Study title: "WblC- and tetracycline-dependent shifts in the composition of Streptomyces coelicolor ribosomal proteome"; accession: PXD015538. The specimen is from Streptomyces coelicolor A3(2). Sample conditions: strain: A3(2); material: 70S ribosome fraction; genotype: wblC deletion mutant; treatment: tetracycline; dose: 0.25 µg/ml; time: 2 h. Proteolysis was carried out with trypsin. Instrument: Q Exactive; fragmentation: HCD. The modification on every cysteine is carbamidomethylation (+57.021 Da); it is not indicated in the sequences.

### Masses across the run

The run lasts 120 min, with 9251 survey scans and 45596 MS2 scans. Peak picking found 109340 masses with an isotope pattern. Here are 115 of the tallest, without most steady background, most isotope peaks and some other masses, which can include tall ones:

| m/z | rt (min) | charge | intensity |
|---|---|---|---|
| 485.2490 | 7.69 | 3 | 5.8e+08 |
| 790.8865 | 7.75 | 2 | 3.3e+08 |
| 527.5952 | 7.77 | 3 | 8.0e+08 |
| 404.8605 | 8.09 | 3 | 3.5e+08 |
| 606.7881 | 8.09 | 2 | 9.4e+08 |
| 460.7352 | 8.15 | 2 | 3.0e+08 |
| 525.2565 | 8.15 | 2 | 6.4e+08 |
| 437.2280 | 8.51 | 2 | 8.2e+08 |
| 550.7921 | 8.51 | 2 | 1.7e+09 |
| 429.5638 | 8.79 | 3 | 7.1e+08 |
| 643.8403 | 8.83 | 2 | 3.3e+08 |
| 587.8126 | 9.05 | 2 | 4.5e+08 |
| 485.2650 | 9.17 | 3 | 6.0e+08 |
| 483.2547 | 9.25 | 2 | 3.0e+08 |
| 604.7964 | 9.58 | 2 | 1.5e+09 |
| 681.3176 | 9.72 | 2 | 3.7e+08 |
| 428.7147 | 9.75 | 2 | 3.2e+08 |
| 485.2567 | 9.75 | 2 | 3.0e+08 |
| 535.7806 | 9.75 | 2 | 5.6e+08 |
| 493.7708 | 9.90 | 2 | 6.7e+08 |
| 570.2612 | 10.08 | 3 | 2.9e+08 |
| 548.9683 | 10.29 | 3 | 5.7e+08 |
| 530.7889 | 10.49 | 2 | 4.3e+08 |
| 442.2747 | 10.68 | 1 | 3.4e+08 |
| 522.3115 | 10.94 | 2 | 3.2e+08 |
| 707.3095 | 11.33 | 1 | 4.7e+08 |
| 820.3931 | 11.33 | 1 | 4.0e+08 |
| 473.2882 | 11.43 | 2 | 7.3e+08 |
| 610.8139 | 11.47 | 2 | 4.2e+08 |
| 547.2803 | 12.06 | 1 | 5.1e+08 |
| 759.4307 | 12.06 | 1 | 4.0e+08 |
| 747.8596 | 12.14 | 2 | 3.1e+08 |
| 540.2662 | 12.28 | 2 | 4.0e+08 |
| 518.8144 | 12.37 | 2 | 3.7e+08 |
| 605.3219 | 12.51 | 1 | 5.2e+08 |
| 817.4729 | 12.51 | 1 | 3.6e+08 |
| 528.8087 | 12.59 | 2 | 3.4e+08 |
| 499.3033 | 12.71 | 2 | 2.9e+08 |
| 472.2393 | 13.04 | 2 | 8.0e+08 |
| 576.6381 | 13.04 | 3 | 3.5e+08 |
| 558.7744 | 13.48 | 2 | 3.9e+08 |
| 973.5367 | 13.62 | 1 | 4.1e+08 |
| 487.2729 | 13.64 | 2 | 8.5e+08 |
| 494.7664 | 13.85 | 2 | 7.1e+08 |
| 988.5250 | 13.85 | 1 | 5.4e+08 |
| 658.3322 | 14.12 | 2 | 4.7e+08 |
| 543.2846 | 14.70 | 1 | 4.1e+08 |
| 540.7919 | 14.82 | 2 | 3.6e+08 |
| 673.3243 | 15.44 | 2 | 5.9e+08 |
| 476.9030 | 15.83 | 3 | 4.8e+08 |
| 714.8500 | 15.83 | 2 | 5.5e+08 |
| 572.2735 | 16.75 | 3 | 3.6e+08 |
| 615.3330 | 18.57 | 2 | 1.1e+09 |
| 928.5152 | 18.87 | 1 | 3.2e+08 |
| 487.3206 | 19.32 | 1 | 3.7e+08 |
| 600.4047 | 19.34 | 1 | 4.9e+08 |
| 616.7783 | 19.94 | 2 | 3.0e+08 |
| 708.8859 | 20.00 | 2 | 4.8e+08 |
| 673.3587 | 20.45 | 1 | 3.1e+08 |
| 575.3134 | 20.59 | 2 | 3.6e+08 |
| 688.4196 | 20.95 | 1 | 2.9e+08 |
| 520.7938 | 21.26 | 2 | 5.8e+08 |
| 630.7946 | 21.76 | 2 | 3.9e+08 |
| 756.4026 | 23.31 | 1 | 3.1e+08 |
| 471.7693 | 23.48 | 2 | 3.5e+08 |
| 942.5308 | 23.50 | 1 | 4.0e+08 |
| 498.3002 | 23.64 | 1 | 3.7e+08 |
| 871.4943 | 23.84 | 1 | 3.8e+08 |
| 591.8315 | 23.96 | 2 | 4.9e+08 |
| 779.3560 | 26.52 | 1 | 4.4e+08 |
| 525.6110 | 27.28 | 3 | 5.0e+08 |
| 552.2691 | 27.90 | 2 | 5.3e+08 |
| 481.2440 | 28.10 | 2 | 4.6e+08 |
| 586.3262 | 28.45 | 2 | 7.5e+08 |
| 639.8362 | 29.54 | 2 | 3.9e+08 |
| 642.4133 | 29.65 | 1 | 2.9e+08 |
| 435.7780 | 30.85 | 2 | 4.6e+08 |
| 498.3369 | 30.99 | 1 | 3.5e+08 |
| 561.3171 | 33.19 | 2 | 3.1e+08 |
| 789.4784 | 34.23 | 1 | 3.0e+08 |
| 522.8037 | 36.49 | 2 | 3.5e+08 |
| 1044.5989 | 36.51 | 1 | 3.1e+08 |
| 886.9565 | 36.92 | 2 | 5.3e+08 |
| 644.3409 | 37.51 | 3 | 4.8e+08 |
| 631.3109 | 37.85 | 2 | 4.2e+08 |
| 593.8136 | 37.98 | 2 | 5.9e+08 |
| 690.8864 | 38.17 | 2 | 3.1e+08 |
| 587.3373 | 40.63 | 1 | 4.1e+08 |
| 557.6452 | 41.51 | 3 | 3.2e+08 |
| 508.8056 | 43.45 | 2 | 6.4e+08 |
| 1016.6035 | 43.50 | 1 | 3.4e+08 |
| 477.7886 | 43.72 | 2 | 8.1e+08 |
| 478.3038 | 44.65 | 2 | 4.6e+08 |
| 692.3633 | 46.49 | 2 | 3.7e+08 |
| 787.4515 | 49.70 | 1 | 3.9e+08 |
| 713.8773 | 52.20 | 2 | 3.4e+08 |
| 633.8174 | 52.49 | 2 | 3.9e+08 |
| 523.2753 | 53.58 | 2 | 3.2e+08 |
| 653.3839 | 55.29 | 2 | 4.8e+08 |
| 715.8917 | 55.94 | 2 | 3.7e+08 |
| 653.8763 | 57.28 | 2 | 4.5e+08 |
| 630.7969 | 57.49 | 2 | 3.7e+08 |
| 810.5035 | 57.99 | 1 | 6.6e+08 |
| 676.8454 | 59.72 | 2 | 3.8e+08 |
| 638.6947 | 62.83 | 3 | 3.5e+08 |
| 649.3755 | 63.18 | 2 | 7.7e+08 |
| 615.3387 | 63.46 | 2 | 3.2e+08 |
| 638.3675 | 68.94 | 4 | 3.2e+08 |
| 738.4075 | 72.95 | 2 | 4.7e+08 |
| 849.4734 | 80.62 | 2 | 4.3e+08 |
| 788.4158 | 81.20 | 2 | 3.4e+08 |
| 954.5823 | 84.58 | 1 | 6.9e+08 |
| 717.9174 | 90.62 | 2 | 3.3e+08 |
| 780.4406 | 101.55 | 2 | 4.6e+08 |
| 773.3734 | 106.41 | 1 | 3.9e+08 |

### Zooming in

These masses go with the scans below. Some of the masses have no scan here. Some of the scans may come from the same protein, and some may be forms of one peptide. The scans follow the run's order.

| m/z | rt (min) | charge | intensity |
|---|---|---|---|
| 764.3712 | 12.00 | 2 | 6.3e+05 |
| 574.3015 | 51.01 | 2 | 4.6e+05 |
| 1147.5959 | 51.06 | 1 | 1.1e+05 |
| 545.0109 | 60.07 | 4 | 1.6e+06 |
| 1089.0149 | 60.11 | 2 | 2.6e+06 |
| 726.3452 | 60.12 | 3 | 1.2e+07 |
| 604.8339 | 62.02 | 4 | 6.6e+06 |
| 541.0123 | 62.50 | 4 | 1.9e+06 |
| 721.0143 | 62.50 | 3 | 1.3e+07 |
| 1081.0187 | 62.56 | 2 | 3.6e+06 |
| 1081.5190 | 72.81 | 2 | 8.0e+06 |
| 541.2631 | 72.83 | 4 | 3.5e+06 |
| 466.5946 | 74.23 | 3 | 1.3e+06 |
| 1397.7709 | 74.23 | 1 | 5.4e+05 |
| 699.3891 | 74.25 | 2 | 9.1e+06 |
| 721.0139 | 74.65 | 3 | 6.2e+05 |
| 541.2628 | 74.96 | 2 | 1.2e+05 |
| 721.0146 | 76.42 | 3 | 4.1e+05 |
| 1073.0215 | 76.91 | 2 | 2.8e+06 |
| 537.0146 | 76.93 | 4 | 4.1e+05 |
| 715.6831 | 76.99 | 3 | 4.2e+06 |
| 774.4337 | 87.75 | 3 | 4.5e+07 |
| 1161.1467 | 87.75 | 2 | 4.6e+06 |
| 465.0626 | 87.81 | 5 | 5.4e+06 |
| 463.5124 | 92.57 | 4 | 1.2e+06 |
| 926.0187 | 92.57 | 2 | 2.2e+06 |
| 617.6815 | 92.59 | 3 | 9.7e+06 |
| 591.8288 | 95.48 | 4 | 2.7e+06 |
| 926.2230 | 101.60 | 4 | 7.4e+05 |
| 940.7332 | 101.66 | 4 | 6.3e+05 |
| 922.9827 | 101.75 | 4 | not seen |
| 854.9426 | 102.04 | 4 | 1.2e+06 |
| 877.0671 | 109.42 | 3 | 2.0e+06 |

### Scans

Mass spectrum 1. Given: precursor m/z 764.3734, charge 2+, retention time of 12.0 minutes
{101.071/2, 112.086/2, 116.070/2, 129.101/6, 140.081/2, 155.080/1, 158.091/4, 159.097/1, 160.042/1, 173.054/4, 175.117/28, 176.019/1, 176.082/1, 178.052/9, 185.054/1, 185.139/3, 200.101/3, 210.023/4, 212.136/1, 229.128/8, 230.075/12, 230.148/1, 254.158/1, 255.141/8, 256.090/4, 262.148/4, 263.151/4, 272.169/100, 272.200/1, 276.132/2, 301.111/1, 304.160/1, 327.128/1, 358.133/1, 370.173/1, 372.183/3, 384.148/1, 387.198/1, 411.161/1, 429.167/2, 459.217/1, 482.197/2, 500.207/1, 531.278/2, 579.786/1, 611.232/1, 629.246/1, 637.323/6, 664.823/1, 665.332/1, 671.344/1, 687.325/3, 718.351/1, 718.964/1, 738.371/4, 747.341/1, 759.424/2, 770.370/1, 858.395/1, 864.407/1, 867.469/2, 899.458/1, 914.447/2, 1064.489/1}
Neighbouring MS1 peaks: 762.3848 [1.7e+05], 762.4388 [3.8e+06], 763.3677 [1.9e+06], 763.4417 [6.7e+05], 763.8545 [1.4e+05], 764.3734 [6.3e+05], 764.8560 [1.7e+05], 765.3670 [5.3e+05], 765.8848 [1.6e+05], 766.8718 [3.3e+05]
Best candidate: not identified

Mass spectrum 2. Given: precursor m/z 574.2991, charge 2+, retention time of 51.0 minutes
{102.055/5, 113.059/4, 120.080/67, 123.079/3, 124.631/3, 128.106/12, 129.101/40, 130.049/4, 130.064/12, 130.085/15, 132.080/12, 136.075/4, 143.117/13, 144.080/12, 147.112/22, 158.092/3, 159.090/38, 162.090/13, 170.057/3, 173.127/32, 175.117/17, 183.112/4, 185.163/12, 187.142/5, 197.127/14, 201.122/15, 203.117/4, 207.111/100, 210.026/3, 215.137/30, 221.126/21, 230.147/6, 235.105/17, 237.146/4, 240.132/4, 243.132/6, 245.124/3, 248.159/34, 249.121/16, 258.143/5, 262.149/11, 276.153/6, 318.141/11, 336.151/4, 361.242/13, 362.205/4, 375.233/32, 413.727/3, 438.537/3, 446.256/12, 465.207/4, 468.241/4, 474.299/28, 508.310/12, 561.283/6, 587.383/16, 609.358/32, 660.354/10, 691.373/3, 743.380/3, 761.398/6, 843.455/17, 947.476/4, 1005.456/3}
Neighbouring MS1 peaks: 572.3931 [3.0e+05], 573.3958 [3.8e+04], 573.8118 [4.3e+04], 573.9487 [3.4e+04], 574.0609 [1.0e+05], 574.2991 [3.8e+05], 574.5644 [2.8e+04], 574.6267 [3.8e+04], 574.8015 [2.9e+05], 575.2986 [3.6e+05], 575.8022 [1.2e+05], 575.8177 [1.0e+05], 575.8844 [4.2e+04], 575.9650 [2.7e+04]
Best candidate: VTWTVDGIEK
How sure: confident, 99%
Source protein: Dimeric protein (SCO4282, Q9KXV9)
Fragment annotation:
102.055 Imm-E
129.101 y1-18
130.085 y1-17
147.112 y1
159.090 Imm-W
173.127 a2
183.112 b2-18
201.122 b2
258.143 y2-18
276.153 y2
446.256 y4
561.283 y5
660.354 y6
743.380 y7-18
761.398 y7
947.476 y8

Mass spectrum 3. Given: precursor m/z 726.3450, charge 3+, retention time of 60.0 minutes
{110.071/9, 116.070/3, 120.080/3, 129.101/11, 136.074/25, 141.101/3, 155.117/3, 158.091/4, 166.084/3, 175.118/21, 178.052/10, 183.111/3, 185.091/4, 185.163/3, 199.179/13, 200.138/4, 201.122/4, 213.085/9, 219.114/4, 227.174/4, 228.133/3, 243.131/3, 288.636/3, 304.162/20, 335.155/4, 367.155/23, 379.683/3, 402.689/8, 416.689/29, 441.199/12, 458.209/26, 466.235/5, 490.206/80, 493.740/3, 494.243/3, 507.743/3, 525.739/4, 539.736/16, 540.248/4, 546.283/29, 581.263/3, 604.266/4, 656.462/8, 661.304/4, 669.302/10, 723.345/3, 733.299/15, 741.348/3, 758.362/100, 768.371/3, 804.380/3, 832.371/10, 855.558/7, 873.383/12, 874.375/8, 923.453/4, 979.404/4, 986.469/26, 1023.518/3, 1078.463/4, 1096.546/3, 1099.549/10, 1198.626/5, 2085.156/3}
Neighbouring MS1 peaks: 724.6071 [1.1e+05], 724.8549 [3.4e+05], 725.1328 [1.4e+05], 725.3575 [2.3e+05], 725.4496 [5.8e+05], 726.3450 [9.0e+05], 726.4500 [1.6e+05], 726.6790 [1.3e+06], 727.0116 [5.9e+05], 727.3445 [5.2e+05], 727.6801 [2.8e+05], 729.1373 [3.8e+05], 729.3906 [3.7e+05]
Best candidate: M[+15.9949]RHYEVM[+15.9949]VILDPDLEER
How sure: confident, 99%
Source protein: Small ribosomal subunit protein bS6 (rpsF, Q9X8U2)
Fragment annotation:
110.071 Imm-H
136.074 Imm-Y
158.091 y1-17
175.118 y1
185.091 int DP-28
199.179 int IL-28
213.085 int DP
227.174 int IL
243.131 int LE
304.162 y2
367.155 b5^2+
379.683 y6^2+
416.689 b6^2+
441.199 b3
490.206 b7^2+
493.740 y8^2+
494.243 y8^2+ M+1
539.736 b8^2+
546.283 y4
604.266 b4
661.304 y5
669.302 b5-64
733.299 b5
758.362 y6
768.371 b6-64
804.380 a6
832.371 b6
873.383 y7
979.404 b7
986.469 y8
1078.463 b8
1099.549 y9
1198.626 y10

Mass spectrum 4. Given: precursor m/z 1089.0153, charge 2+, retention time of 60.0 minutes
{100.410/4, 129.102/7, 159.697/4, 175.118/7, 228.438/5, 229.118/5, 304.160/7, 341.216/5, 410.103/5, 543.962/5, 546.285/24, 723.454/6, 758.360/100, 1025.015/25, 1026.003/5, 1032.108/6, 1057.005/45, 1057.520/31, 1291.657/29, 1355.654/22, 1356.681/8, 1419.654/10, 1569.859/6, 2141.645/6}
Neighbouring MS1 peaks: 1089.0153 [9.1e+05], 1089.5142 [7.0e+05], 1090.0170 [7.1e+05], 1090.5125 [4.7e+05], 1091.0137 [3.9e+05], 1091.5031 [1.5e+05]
The same neutral mass as scan 3, at another charge and at about the same time. The peaks in common include scan 3's y1, y2, y4 and y6.
Best candidate: M[+15.9949]RHYEVM[+15.9949]VILDPDLEER
How sure: fairly confident, 90%
Source protein: Small ribosomal subunit protein bS6 (rpsF, Q9X8U2)
Fragment annotation:
175.118 y1
304.160 y2
546.285 y4
758.360 y6
1419.654 b11

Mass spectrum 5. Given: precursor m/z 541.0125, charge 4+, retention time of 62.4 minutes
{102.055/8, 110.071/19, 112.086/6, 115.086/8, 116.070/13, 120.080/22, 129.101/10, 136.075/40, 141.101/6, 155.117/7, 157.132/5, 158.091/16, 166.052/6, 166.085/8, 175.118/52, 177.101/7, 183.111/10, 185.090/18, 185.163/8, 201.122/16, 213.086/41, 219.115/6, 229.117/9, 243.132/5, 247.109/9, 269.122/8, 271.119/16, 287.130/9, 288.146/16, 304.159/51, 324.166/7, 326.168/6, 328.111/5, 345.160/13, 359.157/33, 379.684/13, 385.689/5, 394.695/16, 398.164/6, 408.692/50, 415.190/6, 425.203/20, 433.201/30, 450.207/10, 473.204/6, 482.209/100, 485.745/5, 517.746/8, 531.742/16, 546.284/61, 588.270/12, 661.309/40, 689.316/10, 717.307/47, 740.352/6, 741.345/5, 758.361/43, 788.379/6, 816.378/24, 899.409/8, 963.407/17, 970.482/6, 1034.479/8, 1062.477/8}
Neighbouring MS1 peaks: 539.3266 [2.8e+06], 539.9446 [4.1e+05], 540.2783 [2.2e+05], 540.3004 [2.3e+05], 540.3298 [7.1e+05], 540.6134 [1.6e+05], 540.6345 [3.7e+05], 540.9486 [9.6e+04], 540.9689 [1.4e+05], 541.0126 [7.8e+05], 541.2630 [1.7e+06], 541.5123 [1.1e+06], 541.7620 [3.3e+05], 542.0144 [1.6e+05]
Relative to scan 3, the neutral mass is about 15.99 Da lighter. Recurring here: that scan's y1, y2, y4, y5, y6 and y6^2+. Moved by the same mass, divided by the ion's charge: scan 3's b3 to 425.203, b4 to 588.270, b5 to 717.307, b5^2+ to 359.157, b6 to 816.378.
Best candidate: MRHYEVM[+15.9949]VILDPDLEER
How sure: confident, 99%
Source protein: Small ribosomal subunit protein bS6 (rpsF, Q9X8U2)
Fragment annotation:
102.055 Imm-E
110.071 Imm-H
112.086 Imm-R-17
136.075 Imm-Y
158.091 y1-17
175.118 y1
185.090 int DP-28
201.122 int EV-28
213.086 int DP
219.115 int VM[+15.9949]-28
229.117 int EV
243.132 int LE
247.109 int VM[+15.9949]
271.119 b2-17
287.130 y2-17
288.146 b2
304.159 y2
326.168 int LDP
328.111 int DPD
359.157 b5^2+
379.684 y6^2+
408.692 b6^2+
415.190 y3-18
425.203 b3
433.201 y3
473.204 b7-18^2+
482.209 b7^2+
531.742 b8^2+
546.284 y4
588.270 b4
661.309 y5
689.316 a5
717.307 b5
740.352 y6-18
758.361 y6
788.379 a6
816.378 b6
899.409 b7-64
963.407 b7
1034.479 a8
1062.477 b8

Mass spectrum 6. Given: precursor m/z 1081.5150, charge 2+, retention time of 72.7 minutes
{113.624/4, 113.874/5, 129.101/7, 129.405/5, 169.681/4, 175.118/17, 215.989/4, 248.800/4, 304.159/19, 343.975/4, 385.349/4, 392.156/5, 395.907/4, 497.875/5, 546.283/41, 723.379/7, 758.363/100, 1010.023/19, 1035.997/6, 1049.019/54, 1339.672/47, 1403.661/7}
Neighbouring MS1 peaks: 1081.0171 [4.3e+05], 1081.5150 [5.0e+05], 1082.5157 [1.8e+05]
Best candidate: MRHYEVM[+15.9949]VILDPDLEER selected as M+1
How sure: tentative, 45%
Next best: M[+15.9949]RHYEVMVILDPDLEER selected as M+1 (tentative, 40%); none of these (doubtful, 15%)
Source protein: Small ribosomal subunit protein bS6 (rpsF, Q9X8U2)
Fragment annotation for the first candidate:
175.118 y1
304.159 y2
546.283 y4
758.363 y6
1049.019 precursor-64^2+
1339.672 b11-64
1403.661 b11

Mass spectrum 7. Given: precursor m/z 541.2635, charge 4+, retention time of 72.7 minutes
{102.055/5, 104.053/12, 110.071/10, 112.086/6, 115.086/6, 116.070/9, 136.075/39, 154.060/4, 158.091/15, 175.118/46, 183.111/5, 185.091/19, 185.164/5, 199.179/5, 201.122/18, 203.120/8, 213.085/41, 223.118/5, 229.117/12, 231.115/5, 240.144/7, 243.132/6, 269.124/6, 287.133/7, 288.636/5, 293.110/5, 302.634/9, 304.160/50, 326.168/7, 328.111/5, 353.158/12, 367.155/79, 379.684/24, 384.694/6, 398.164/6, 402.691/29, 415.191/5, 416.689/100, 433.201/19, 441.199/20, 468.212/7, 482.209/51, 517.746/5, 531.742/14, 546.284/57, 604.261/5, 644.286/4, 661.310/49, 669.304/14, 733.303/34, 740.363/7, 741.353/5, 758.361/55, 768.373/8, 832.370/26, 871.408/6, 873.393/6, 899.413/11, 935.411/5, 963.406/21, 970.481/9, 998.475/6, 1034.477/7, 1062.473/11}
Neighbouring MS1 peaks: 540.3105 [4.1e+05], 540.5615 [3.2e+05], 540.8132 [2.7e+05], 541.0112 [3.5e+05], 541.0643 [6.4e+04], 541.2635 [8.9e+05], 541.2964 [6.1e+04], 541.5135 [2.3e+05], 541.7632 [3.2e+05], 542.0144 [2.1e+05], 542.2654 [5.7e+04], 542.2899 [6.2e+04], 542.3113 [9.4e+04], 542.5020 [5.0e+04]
Best candidate: M[+15.9949]RHYEVMVILDPDLEER selected as M+1
How sure: confident, 99%
Source protein: Small ribosomal subunit protein bS6 (rpsF, Q9X8U2)
Fragment annotation:
102.055 Imm-E
104.053 Imm-M
110.071 Imm-H
112.086 Imm-R-17
136.075 Imm-Y
158.091 y1-17
175.118 y1
185.091 int DP-28
201.122 int EV-28
203.120 int VM-28
213.085 int DP
229.117 int EV
231.115 int VM
240.144 b2-64
243.132 int LE
287.133 y2-17
293.110 int YE
302.634 b4^2+
304.160 y2
326.168 int LDP
328.111 int DPD
367.155 b5^2+
379.684 y6^2+
415.191 y3-18
416.689 b6^2+
433.201 y3
441.199 b3
482.209 b7^2+
531.742 b8^2+
546.284 y4
604.261 b4
644.286 y5-17
661.310 y5
669.304 b5-64
733.303 b5
758.361 y6
768.373 b6-64
832.370 b6
873.393 y7
899.413 b7-64
935.411 a7
963.406 b7
998.475 b8-64
1034.477 a8
1062.473 b8

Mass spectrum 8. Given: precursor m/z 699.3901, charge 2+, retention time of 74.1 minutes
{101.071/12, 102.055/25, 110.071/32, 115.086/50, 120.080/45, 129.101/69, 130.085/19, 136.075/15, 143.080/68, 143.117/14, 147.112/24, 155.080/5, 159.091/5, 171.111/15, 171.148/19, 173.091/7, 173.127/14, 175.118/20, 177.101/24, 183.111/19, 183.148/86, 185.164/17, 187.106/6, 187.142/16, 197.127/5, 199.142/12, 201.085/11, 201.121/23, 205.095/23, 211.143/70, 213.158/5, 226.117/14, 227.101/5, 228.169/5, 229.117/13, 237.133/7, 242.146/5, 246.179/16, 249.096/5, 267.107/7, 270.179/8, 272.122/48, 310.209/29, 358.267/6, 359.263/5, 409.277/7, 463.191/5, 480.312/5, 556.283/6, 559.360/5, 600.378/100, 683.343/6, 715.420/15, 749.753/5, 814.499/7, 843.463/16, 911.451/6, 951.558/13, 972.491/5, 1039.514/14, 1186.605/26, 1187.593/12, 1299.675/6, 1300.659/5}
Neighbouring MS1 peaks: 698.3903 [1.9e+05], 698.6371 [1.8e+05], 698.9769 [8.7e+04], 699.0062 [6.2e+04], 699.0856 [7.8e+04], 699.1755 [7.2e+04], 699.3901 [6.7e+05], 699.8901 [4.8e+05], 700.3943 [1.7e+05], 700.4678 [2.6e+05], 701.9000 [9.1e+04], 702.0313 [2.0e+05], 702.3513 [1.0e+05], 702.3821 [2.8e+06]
Best candidate: GFLEHVDLQLVK
How sure: confident, 99%
Source protein: Large ribosomal subunit protein bL25 (rplY, Q9K3T9)
Fragment annotation:
101.071 Imm-Q
102.055 Imm-E
110.071 Imm-H
120.080 Imm-F
129.101 y1-18
130.085 y1-17
147.112 y1
177.101 a2
205.095 b2
228.169 y2-18
246.179 y2
359.263 y3
683.343 b6
715.420 y6
814.499 y7
911.451 b8
951.558 y8
1039.514 b9

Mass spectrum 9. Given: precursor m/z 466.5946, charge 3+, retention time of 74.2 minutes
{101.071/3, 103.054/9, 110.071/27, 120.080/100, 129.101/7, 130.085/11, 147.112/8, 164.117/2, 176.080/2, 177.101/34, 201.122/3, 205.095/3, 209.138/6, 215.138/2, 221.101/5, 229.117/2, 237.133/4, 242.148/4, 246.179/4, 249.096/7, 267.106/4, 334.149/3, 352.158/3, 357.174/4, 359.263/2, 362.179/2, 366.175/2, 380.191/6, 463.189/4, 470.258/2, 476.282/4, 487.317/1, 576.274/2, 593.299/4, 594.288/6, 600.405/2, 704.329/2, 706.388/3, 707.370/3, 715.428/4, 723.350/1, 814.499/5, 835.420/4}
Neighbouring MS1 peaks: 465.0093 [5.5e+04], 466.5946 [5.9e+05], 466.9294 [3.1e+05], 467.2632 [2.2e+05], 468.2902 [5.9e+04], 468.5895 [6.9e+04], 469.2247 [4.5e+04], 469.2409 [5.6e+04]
Same neutral mass as scan 8, at another charge and at about the same time. Shared peaks include that scan's b2, y1, y2, y3, y6 and y7.
Best candidate: GFLEHVDLQLVK
How sure: confident, 99%
Source protein: Large ribosomal subunit protein bL25 (rplY, Q9K3T9)
Fragment annotation:
101.071 Imm-Q
110.071 Imm-H
120.080 Imm-F
129.101 y1-18
130.085 y1-17
147.112 y1
177.101 a2
201.122 int DL-28
205.095 b2
209.138 int HV-28
229.117 int DL
237.133 int HV
242.148 int LQ
246.179 y2
249.096 int EH-18
267.106 int EH
352.158 int HVD
357.174 int DLQ
359.263 y3
362.179 int LEH-18
366.175 int EHV
380.191 int LEH
470.258 int DLQL
476.282 y8^2+
487.317 y4
600.405 y5
715.428 y6
814.499 y7

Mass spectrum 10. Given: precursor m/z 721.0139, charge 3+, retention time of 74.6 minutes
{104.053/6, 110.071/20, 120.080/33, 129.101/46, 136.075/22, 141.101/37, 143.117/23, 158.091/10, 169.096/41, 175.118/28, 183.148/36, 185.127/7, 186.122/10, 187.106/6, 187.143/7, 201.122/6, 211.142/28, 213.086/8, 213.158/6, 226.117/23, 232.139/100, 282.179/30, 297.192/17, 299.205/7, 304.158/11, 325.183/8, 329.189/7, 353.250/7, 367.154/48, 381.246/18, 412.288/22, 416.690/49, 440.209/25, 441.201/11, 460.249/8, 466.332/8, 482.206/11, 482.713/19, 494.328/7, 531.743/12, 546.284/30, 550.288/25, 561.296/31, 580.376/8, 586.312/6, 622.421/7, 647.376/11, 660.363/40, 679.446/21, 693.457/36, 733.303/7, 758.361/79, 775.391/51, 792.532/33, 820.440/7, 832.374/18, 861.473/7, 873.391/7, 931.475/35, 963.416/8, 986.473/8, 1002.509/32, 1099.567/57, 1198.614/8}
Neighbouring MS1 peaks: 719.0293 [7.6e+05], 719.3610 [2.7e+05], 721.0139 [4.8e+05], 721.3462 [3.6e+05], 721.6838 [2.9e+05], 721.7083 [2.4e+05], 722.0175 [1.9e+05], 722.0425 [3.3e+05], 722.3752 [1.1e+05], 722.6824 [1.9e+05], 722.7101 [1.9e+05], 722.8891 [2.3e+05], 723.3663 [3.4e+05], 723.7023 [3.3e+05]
Same neutral mass as scan 5, at another charge, but 12 min later. A modification may sit on another residue here, which would move the fragments between the two sites. The peaks in common include that scan's b7, b7^2+, b8^2+, y1, y2, y4 and y6.
Best candidate: M[+15.9949]RHYEVMVILDPDLEER
How sure: confident, 99%
Source protein: Small ribosomal subunit protein bS6 (rpsF, Q9X8U2)
Fragment annotation:
104.053 Imm-M
110.071 Imm-H
136.075 Imm-Y
158.091 y1-17
175.118 y1
304.158 y2
367.154 b5^2+
416.690 b6^2+
441.201 b3
482.206 b7^2+
531.743 b8^2+
546.284 y4
550.288 y9^2+
733.303 b5
758.361 y6
832.374 b6
873.391 y7
963.416 b7
986.473 y8
1099.567 y9
1198.614 y10

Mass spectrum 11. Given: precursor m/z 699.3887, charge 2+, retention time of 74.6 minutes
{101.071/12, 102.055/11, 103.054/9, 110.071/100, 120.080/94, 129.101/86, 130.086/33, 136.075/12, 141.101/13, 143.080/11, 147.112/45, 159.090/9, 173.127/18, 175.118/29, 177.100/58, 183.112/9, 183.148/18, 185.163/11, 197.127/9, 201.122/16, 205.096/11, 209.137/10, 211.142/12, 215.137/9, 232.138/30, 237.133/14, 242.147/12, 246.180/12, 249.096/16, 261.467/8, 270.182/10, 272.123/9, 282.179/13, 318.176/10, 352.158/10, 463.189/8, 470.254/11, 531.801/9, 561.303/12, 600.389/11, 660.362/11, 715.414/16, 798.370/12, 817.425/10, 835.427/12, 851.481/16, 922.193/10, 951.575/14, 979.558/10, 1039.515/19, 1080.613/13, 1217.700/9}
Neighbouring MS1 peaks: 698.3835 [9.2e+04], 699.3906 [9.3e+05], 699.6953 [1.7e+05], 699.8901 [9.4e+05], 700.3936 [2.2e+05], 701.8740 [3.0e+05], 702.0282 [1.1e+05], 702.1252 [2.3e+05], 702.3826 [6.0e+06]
Same neutral mass as scan 9, in a different charge state and at about the same time. Shared peaks include that scan's b2, y1 and y2.
Best candidate: GFLEHVDLQLVK
How sure: confident, 99%
Source protein: Large ribosomal subunit protein bL25 (rplY, Q9K3T9)
Fragment annotation:
101.071 Imm-Q
102.055 Imm-E
110.071 Imm-H
120.080 Imm-F
129.101 y1-18
130.086 y1-17
147.112 y1
177.100 a2
205.096 b2
209.137 int HV-28
237.133 int HV
242.147 int LQ
246.180 y2
318.176 b3
352.158 int HVD
531.801 y9-18^2+
798.370 b7
951.575 y8
1039.515 b9
1080.613 y9

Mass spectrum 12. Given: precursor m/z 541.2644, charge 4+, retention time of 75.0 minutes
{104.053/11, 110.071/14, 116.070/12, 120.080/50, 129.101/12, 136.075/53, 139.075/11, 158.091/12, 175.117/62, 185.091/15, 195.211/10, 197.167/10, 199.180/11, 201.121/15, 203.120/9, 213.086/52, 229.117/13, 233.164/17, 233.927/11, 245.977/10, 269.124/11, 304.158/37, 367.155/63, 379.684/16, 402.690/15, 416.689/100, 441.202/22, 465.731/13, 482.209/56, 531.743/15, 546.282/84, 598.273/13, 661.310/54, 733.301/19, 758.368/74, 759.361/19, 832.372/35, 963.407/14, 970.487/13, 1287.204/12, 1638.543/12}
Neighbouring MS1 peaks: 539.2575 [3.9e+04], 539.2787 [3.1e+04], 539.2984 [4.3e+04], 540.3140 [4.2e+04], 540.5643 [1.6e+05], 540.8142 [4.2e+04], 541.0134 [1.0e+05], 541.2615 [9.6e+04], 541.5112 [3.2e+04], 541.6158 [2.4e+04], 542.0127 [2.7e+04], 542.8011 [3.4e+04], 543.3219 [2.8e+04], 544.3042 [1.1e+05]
Best candidate: M[+15.9949]RHYEVMVILDPDLEER selected as M+1
How sure: confident, 99%
Source protein: Small ribosomal subunit protein bS6 (rpsF, Q9X8U2)
Fragment annotation:
104.053 Imm-M
110.071 Imm-H
136.075 Imm-Y
158.091 y1-17
175.117 y1
185.091 int DP-28
201.121 int EV-28
213.086 int DP
229.117 int EV
304.158 y2
367.155 b5^2+
379.684 y6^2+
416.689 b6^2+
441.202 b3
482.209 b7^2+
531.743 b8^2+
546.282 y4
661.310 y5
733.301 b5
758.368 y6
832.372 b6
963.407 b7

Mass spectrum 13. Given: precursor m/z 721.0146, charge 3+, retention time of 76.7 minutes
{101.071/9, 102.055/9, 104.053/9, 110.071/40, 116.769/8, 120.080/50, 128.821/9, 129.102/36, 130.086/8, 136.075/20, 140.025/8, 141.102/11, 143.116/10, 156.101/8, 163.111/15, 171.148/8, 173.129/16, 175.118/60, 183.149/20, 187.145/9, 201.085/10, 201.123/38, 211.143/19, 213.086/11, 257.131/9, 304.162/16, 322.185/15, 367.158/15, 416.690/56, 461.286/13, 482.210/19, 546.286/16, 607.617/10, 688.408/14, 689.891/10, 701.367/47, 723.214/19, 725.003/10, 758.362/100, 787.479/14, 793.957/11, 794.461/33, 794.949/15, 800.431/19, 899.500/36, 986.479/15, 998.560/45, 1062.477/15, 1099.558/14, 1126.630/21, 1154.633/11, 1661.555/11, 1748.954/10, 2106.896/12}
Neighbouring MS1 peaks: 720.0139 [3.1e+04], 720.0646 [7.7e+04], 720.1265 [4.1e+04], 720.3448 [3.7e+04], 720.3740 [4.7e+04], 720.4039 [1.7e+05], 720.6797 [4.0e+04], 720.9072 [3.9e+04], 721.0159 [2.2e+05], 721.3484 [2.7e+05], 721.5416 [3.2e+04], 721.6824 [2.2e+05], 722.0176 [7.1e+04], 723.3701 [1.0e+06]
Same neutral mass as scan 5, in a different charge state, but 14 min later. A modification may sit on another residue here, which would move the fragments between the two sites. Recurring here: scan 5's b7^2+, b8, y1, y2, y4 and y6.
Best candidate: M[+15.9949]RHYEVMVILDPDLEER
How sure: confident, 98%
Source protein: Small ribosomal subunit protein bS6 (rpsF, Q9X8U2)
Fragment annotation:
102.055 Imm-E
104.053 Imm-M
110.071 Imm-H
136.075 Imm-Y
175.118 y1
304.162 y2
367.158 b5^2+
416.690 b6^2+
482.210 b7^2+
546.286 y4
758.362 y6
986.479 y8
1062.477 b8
1099.558 y9

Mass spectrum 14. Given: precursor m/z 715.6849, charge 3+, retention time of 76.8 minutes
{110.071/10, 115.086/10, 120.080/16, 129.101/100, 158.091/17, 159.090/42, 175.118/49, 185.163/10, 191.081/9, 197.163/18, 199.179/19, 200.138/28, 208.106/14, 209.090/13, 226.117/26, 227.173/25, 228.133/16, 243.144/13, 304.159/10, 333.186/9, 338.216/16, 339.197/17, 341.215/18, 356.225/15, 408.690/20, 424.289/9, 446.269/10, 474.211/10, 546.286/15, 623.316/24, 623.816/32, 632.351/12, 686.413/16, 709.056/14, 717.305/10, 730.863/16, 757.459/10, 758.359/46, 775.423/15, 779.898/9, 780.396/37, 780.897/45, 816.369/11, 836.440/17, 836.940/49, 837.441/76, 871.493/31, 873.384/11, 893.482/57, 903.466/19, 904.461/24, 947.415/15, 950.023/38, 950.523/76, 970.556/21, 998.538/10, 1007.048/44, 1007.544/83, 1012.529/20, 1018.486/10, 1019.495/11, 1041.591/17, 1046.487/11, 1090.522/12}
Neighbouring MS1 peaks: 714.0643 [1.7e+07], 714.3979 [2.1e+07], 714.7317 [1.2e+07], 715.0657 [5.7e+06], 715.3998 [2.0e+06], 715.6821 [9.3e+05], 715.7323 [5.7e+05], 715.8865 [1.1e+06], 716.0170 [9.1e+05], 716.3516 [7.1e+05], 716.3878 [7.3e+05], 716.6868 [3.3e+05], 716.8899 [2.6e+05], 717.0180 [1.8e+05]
Against scan 10, this peptide measures about 15.99 Da lighter. Shared peaks include scan 10's y1, y2, y4, y6 and y7. Moved by the same mass, divided by the ion's charge: scan 10's b5 to 717.305, b6 to 816.369, b6^2+ to 408.690, b7 to 947.415, b7^2+ to 474.211.
Best candidate: MRHYEVMVILDPDLEER
How sure: confident, 99%
Source protein: Small ribosomal subunit protein bS6 (rpsF, Q9X8U2)
Fragment annotation:
110.071 Imm-H
158.091 y1-17
175.118 y1
304.159 y2
408.690 b6^2+
474.211 b7^2+
546.286 y4
717.305 b5
758.359 y6
816.369 b6
873.384 y7
947.415 b7
1018.486 a8
1019.495 a8 M+1
1046.487 b8
Likely co-fragmented peptide: FGGQAVNAGEILVR [z=2] - y6 686.413, y8 871.493, y9 970.556, y10 1041.591

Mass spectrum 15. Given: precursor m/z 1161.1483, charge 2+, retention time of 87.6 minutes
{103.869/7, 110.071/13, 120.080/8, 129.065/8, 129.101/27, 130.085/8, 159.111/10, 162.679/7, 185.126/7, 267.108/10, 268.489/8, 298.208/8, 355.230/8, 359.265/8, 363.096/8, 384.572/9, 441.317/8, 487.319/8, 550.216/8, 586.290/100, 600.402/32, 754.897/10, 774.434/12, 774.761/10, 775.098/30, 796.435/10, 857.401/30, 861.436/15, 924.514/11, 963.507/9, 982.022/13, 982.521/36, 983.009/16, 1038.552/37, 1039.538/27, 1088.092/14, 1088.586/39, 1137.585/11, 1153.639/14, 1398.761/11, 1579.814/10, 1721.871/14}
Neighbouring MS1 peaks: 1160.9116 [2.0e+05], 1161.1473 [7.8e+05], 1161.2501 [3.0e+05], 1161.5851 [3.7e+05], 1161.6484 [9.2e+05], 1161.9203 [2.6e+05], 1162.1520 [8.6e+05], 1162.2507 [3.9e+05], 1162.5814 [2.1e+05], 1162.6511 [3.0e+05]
Relative to scan 9, the neutral mass is about 923.52 Da heavier. Shared peaks include that scan's y3, y4 and y5.
Best candidate: SVQRDPIKGFLEHVDLQLVK
How sure: fairly confident, 90%
Source protein: Large ribosomal subunit protein bL25 (rplY, Q9K3T9)
Fragment annotation:
110.071 Imm-H
120.080 Imm-F
129.101 y1-18
130.085 y1-17
159.111 a2
267.108 int EH
355.230 int LQL
359.265 y3
487.319 y4
586.290 b5
600.402 y5
796.435 b7
861.436 b15^2+
924.514 b8
982.022 b17^2+
1038.552 b18^2+
1088.092 b19^2+
1721.871 b15

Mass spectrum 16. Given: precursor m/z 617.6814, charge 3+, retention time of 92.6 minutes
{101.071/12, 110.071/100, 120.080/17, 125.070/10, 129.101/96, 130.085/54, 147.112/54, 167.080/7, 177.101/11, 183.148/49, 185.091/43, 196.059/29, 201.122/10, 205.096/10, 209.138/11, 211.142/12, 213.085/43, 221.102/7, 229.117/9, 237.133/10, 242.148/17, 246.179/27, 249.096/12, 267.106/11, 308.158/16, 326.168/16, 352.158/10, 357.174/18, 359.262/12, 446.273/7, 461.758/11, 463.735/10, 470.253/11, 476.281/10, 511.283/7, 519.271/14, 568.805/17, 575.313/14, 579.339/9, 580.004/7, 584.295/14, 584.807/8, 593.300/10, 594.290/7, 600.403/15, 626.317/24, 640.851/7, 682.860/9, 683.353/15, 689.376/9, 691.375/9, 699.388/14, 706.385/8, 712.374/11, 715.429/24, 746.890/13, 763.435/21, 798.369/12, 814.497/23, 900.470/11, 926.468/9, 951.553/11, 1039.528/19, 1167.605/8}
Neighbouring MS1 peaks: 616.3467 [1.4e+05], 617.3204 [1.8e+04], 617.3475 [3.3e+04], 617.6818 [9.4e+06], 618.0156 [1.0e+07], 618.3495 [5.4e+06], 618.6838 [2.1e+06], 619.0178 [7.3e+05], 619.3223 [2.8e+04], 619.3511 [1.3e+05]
Compared with scan 8, the neutral mass is about 453.26 Da heavier. Recurring here: that scan's y1, y2, y3, y6, y7 and y8.
Best candidate: DPIKGFLEHVDLQLVK
How sure: confident, 99%
Source protein: Large ribosomal subunit protein bL25 (rplY, Q9K3T9)
Fragment annotation:
101.071 Imm-Q
110.071 Imm-H
120.080 Imm-F
129.101 y1-18
130.085 y1-17
147.112 y1
177.101 int GF-28
183.148 int PI-28
185.091 a2
201.122 int DL-28
205.096 int GF
209.138 int HV-28
211.142 int PI
213.085 b2
229.117 int DL
237.133 int HV
242.148 int LQ
246.179 y2
249.096 int EH-18
267.106 int EH
308.158 b3-18
326.168 b3
352.158 int HVD
357.174 int DLQ
359.262 y3
446.273 int IKGF
476.281 y8^2+
511.283 b5
519.271 b9^2+
568.805 b10^2+
579.339 y15^3+
600.403 y5
626.317 b11^2+
682.860 b12^2+
699.388 y12^2+
715.429 y6
746.890 b13^2+
763.435 y13^2+
814.497 y7
900.470 b8
951.553 y8

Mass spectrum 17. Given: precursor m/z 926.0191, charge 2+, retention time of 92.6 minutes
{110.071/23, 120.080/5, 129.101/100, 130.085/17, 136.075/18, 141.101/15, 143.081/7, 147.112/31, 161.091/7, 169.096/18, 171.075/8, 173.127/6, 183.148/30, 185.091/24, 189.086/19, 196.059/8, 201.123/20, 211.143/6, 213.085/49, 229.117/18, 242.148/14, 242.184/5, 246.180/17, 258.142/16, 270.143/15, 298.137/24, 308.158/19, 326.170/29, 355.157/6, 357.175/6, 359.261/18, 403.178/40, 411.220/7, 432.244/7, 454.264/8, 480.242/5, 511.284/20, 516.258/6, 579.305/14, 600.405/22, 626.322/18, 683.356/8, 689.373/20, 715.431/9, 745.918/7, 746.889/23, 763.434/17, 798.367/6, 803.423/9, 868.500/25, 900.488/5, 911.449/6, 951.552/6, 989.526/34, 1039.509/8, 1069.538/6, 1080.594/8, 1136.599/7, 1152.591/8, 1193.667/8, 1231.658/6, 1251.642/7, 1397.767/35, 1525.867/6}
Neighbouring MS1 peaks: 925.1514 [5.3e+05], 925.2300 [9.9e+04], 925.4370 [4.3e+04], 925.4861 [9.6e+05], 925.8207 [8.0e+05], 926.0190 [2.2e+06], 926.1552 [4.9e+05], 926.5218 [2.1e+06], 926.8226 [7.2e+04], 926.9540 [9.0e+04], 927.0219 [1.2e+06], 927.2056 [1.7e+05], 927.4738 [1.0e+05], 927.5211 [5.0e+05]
The same neutral mass as scan 16, at another charge and at about the same time. Shared peaks include that scan's b13^2+, y1, y2, y3, y5, y6, y8 and y13^2+.
Best candidate: DPIKGFLEHVDLQLVK
How sure: confident, 99%
Source protein: Large ribosomal subunit protein bL25 (rplY, Q9K3T9)
Fragment annotation:
110.071 Imm-H
120.080 Imm-F
129.101 y1-18
130.085 y1-17
147.112 y1
183.148 int PI-28
185.091 a2
201.123 int DL-28
211.143 int PI
213.085 b2
229.117 int DL
242.148 int LQ
242.184 int IK
246.180 y2
308.158 b3-18
326.170 b3
357.175 int DLQ
359.261 y3
454.264 b4
511.284 b5
600.405 y5
626.322 b11^2+
715.431 y6
746.889 b13^2+
763.434 y13^2+
803.423 b14^2+
868.500 y15^2+
900.488 b8
951.552 y8
1080.594 y9
1136.599 b10
1193.667 y10
1251.642 b11
1397.767 y12
1525.867 y13

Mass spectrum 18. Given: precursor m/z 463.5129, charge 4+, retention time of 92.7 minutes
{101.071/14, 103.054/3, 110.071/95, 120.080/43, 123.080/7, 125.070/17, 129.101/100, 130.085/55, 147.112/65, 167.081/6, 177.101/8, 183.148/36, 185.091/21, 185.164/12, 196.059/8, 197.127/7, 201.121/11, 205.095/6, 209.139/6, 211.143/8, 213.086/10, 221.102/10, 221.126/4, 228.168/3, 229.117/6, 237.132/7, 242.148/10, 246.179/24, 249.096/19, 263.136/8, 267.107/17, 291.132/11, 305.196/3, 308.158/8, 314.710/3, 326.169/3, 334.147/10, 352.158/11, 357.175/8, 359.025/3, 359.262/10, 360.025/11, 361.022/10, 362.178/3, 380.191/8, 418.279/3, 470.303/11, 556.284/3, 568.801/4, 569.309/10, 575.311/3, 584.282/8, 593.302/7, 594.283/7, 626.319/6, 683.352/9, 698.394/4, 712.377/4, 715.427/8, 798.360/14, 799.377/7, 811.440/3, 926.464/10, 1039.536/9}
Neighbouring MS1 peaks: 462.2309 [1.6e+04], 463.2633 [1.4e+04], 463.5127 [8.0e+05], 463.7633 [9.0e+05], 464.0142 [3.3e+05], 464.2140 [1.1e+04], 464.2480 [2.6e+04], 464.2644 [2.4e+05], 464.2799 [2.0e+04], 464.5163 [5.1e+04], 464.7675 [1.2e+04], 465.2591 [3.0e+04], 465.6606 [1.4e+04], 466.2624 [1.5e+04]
The same neutral mass as scan 16, in a different charge state and at about the same time. Shared peaks include that scan's b2, b3, b10^2+, b11^2+, y1, y2, y3 and y6.
Best candidate: DPIKGFLEHVDLQLVK
How sure: fairly confident, 90%
Source protein: Large ribosomal subunit protein bL25 (rplY, Q9K3T9)
Fragment annotation:
101.071 Imm-Q
110.071 Imm-H
120.080 Imm-F
129.101 y1-18
130.085 y1-17
147.112 y1
177.101 int GF-28
183.148 int PI-28
185.091 a2
201.121 int DL-28
205.095 int GF
209.139 int HV-28
211.143 int PI
213.086 b2
228.168 y2-18
229.117 int DL
237.132 int HV
242.148 int LQ
246.179 y2
249.096 int EH-18
267.107 int EH
308.158 b3-18
326.169 b3
352.158 int HVD
357.175 int DLQ
359.262 y3
362.178 int LEH-18
380.191 int LEH
568.801 b10^2+
626.319 b11^2+
715.427 y6

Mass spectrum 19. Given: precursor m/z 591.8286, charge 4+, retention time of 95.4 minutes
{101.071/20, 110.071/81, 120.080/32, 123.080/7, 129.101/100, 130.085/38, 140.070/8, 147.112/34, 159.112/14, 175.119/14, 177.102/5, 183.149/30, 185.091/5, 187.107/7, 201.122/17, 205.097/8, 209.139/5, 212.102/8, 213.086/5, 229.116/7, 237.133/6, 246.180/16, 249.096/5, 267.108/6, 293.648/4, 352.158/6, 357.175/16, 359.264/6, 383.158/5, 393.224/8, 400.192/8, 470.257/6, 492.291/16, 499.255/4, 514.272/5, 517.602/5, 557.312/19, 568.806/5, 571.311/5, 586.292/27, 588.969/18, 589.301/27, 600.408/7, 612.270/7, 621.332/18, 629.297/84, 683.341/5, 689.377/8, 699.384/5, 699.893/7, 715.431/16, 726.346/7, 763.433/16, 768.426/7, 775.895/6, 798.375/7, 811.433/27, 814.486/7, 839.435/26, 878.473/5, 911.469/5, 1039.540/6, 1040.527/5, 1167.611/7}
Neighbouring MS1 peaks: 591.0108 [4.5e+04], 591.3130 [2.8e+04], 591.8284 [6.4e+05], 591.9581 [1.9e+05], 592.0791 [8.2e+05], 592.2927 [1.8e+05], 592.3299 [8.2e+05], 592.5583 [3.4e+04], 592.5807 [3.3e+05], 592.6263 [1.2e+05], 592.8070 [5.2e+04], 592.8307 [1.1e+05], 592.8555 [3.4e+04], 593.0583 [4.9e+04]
Compared with scan 15, the neutral mass is about 43.00 Da heavier. The peaks in common include that scan's y3 and y5. Moved by the same mass: that scan's b5 to 629.297, b7 to 839.435.
Best candidate: [+43.0058]-SVQRDPIKGFLEHVDLQLVK
How sure: leaning, 80%
Next best: none of these (doubtful, 20%)
Source protein: Large ribosomal subunit protein bL25 (rplY, Q9K3T9), if the peptide is right
Fragment annotation:
101.071 Imm-Q
110.071 Imm-H
120.080 Imm-F
129.101 y1-18
130.085 y1-17
147.112 y1
177.102 int GF-28
185.091 int DP-28
201.122 int DL-28
205.097 int GF
209.139 int HV-28
212.102 b2-18
213.086 int DP
229.116 int DL
237.133 int HV
246.180 y2
249.096 int EH-18
267.108 int EH
352.158 int HVD
357.175 int DLQ
359.264 y3
400.192 int QRD
470.257 int DLQL
514.272 b4
517.602 b13^3+
588.969 b15^3+
589.301 b15^3+ M+1
600.408 y5
612.270 b5-17
629.297 b5
699.384 y12^2+
715.431 y6
726.346 b6
763.433 y13^2+
775.895 b13^2+
811.433 a7
814.486 y7
839.435 b7

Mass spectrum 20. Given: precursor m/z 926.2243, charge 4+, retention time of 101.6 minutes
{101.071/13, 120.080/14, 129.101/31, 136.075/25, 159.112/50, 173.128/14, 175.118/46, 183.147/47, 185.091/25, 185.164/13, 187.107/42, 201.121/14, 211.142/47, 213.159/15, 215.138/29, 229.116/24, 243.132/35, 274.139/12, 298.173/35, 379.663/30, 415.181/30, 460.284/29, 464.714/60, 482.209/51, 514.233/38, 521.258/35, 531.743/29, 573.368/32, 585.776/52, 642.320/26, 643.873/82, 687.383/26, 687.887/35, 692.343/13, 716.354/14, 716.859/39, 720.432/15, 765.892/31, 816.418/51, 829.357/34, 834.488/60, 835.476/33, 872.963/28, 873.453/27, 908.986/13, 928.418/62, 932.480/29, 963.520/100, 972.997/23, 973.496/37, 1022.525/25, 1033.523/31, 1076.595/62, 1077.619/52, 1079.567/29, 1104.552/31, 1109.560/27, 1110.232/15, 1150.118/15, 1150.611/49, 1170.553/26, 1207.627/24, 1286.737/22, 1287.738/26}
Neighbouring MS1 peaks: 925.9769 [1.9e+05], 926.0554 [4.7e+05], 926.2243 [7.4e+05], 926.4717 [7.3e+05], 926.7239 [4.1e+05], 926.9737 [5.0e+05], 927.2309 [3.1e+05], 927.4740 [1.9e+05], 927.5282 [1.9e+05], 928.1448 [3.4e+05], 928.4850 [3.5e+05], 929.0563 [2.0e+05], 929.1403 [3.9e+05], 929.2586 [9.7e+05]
Relative to scan 5, the neutral mass is about 1540.85 Da heavier. Recurring here: scan 5's b7^2+, b8^2+ and y1. Moved by the same mass, divided by the ion's charge: that scan's y6^2+ to 1150.118 (y20^2+ here).
Best candidate: MRHYEVM[+15.9949]VILDPDLEERSVSPLIENFLSVVR
How sure: leaning, 75%
Next best: M[+15.9949]RHYEVMVILDPDLEERSVSPLIENFLSVVR (doubtful, 15%)
Source protein: Small ribosomal subunit protein bS6 (rpsF, Q9X8U2)
Fragment annotation for the first candidate:
120.080 Imm-F
136.075 Imm-Y
175.118 y1
274.139 int SVS
298.173 int SPL
460.284 y4
482.209 b7^2+
531.743 b8^2+
573.368 y5
643.873 y11^2+
687.383 y12^2+
687.887 y12^2+ M+1
720.432 y6
963.520 y8
1076.595 y9
1150.118 y20^2+
1207.627 y21^2+
1286.737 y11
1287.738 y11 M+1

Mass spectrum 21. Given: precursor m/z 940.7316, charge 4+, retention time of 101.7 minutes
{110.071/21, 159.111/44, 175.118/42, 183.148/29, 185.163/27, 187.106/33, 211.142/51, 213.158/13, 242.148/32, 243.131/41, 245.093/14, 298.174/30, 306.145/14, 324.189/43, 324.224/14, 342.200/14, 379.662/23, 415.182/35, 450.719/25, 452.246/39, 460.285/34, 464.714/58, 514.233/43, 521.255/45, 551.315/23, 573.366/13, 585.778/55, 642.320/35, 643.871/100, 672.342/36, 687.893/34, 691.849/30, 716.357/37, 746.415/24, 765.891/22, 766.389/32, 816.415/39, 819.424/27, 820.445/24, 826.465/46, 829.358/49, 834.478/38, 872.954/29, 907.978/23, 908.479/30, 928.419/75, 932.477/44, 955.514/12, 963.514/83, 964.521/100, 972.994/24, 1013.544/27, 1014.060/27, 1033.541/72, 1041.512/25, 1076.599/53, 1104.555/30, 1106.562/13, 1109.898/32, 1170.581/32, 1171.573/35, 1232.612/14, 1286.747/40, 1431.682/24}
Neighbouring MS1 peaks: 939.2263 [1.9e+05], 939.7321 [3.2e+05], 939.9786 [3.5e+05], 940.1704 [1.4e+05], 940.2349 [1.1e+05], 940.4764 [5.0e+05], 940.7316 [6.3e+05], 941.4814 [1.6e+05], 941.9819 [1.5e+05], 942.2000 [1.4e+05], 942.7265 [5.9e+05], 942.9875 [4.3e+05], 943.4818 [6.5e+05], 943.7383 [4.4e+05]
Best candidate: [+42.0106]-M[+15.9949]RHYEVM[+15.9949]VILDPDLEERSVSPLIENFLSVVR
How sure: tentative, 60%
Next best: none of these (tentative, 40%)
Source protein: Small ribosomal subunit protein bS6 (rpsF, Q9X8U2), if the peptide is right
Fragment annotation:
110.071 Imm-H
175.118 y1
460.285 y4
573.366 y5
643.871 y11^2+
834.478 y7
963.514 y8
964.521 y8 M+1
1076.599 y9
1286.747 y11

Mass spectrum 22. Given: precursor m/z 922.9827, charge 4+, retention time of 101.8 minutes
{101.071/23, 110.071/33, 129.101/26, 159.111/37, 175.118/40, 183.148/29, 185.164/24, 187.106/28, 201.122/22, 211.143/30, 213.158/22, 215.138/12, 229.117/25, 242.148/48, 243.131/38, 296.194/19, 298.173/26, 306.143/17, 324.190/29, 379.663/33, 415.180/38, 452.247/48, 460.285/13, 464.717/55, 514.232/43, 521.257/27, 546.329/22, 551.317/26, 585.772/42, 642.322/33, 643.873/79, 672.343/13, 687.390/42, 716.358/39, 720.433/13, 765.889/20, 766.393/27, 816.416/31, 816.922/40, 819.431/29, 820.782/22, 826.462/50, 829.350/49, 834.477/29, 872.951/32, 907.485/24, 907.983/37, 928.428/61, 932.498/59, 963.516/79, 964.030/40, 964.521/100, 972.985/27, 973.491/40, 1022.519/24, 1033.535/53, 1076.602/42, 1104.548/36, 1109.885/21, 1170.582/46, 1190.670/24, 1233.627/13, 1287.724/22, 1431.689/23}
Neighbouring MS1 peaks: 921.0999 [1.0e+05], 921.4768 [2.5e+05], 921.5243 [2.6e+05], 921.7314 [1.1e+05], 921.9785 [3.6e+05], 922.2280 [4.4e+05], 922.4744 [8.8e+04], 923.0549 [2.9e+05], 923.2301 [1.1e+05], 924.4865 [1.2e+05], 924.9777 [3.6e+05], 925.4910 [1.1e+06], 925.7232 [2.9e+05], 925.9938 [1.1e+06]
Best candidate: MRHYEVMVILDPDLEERSVSPLIENFLSVVR selected as M+3
How sure: fairly confident, 90%
Source protein: Small ribosomal subunit protein bS6 (rpsF, Q9X8U2)
Fragment annotation:
110.071 Imm-H
175.118 y1
460.285 y4
643.873 y11^2+
687.390 y12^2+
720.433 y6
834.477 y7
963.516 y8
964.521 y8 M+1
1033.535 y27^3+
1076.602 y9

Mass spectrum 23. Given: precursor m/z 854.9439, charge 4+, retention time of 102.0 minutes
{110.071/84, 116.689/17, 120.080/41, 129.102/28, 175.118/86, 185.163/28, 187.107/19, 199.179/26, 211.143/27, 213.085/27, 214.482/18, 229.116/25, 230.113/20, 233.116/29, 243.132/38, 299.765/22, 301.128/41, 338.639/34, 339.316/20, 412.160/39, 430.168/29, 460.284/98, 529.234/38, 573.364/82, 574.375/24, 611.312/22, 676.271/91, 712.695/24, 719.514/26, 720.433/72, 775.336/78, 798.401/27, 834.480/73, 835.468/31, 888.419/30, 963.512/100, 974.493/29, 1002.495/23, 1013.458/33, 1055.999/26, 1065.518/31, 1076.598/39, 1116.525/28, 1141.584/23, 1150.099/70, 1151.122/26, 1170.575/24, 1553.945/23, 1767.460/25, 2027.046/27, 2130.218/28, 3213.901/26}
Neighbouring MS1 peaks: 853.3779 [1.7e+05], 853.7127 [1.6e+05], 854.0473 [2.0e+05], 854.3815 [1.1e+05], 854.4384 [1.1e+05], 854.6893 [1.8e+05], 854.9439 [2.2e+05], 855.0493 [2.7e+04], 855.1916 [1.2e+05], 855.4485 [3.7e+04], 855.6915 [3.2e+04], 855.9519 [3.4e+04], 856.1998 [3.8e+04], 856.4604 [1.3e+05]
Best candidate: HYEVM[+15.9949]VILDPDLEERSVSPLIENFLSVVR selected as M+2
How sure: confident, 99%
Source protein: Small ribosomal subunit protein bS6 (rpsF, Q9X8U2)
Fragment annotation:
110.071 Imm-H
120.080 Imm-F
175.118 y1
187.107 int SV
211.143 int PL
213.085 int DP
229.116 int EV
243.132 int LE
301.128 b2
338.639 b5^2+
412.160 b3-18
430.168 b3
460.284 y4
529.234 b4
573.364 y5
676.271 b5
720.433 y6
775.336 b6
834.480 y7
888.419 b7
963.512 y8
1055.999 b18-18^2+
1076.598 y9
1116.525 b9
1141.584 y20-17^2+
1150.099 y20^2+

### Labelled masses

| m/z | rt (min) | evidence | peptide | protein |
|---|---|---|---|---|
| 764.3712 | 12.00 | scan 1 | unknown | - |
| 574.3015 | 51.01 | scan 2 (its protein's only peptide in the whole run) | VTWTVDGIEK | Dimeric protein (Q9KXV9) (rests on one peptide) |
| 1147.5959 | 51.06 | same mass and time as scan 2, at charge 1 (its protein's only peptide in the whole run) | VTWTVDGIEK | Dimeric protein (Q9KXV9) (rests on one peptide) |
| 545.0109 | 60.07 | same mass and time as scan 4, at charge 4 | M[+15.9949]RHYEVM[+15.9949]VILDPDLEER | rpsF |
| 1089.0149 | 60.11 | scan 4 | M[+15.9949]RHYEVM[+15.9949]VILDPDLEER | rpsF |
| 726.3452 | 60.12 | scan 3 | M[+15.9949]RHYEVM[+15.9949]VILDPDLEER | rpsF |
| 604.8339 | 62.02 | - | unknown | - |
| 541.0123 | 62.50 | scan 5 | MRHYEVM[+15.9949]VILDPDLEER | rpsF |
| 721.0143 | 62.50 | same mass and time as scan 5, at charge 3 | MRHYEVM[+15.9949]VILDPDLEER | rpsF |
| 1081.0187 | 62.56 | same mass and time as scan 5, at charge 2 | MRHYEVM[+15.9949]VILDPDLEER | rpsF |
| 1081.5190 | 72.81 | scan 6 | MRHYEVM[+15.9949]VILDPDLEER selected as M+1 (site uncertain) | rpsF |
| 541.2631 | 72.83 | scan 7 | M[+15.9949]RHYEVMVILDPDLEER selected as M+1 | rpsF |
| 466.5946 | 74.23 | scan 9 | GFLEHVDLQLVK | rplY |
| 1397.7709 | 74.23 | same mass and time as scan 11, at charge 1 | GFLEHVDLQLVK | rplY |
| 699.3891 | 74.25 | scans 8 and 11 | GFLEHVDLQLVK | rplY |
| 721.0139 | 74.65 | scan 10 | M[+15.9949]RHYEVMVILDPDLEER | rpsF |
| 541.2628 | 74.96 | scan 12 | M[+15.9949]RHYEVMVILDPDLEER selected as M+1 | rpsF |
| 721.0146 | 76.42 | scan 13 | M[+15.9949]RHYEVMVILDPDLEER | rpsF |
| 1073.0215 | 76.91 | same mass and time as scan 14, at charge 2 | MRHYEVMVILDPDLEER | rpsF |
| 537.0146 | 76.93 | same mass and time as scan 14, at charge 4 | MRHYEVMVILDPDLEER | rpsF |
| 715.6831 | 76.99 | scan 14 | MRHYEVMVILDPDLEER | rpsF |
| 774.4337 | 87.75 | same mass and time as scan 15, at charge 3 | SVQRDPIKGFLEHVDLQLVK | rplY |
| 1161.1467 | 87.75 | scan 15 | SVQRDPIKGFLEHVDLQLVK | rplY |
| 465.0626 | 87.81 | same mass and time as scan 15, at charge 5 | SVQRDPIKGFLEHVDLQLVK | rplY |
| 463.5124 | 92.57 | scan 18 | DPIKGFLEHVDLQLVK | rplY |
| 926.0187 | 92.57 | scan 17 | DPIKGFLEHVDLQLVK | rplY |
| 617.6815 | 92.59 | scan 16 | DPIKGFLEHVDLQLVK | rplY |
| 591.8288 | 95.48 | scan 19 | [+43.0058]-SVQRDPIKGFLEHVDLQLVK (uncertain) | rplY, if the peptide is right |
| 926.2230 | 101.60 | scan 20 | MRHYEVM[+15.9949]VILDPDLEERSVSPLIENFLSVVR (site uncertain) | rpsF |
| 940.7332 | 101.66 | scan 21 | [+42.0106]-M[+15.9949]RHYEVM[+15.9949]VILDPDLEERSVSPLIENFLSVVR (uncertain) | rpsF, if the peptide is right |
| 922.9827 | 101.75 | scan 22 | MRHYEVMVILDPDLEERSVSPLIENFLSVVR selected as M+3 | rpsF |
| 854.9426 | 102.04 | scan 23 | HYEVM[+15.9949]VILDPDLEERSVSPLIENFLSVVR selected as M+2 | rpsF |
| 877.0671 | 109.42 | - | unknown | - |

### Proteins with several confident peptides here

- Scans 3, 4, 5, 6, 7, 10, 12, 13, 14, 20, 22 and 23: 3 peptides of Small ribosomal subunit protein bS6 (rpsF, Q9X8U2). These scans cover residues 1-31 of its 96 residues. Scan 21 may belong here too.
- Scans 8, 9, 11, 15, 16, 17 and 18: 3 peptides of Large ribosomal subunit protein bL25 (rplY, Q9K3T9). These scans cover residues 76-95 of its 198 residues. Scan 19 may belong here too.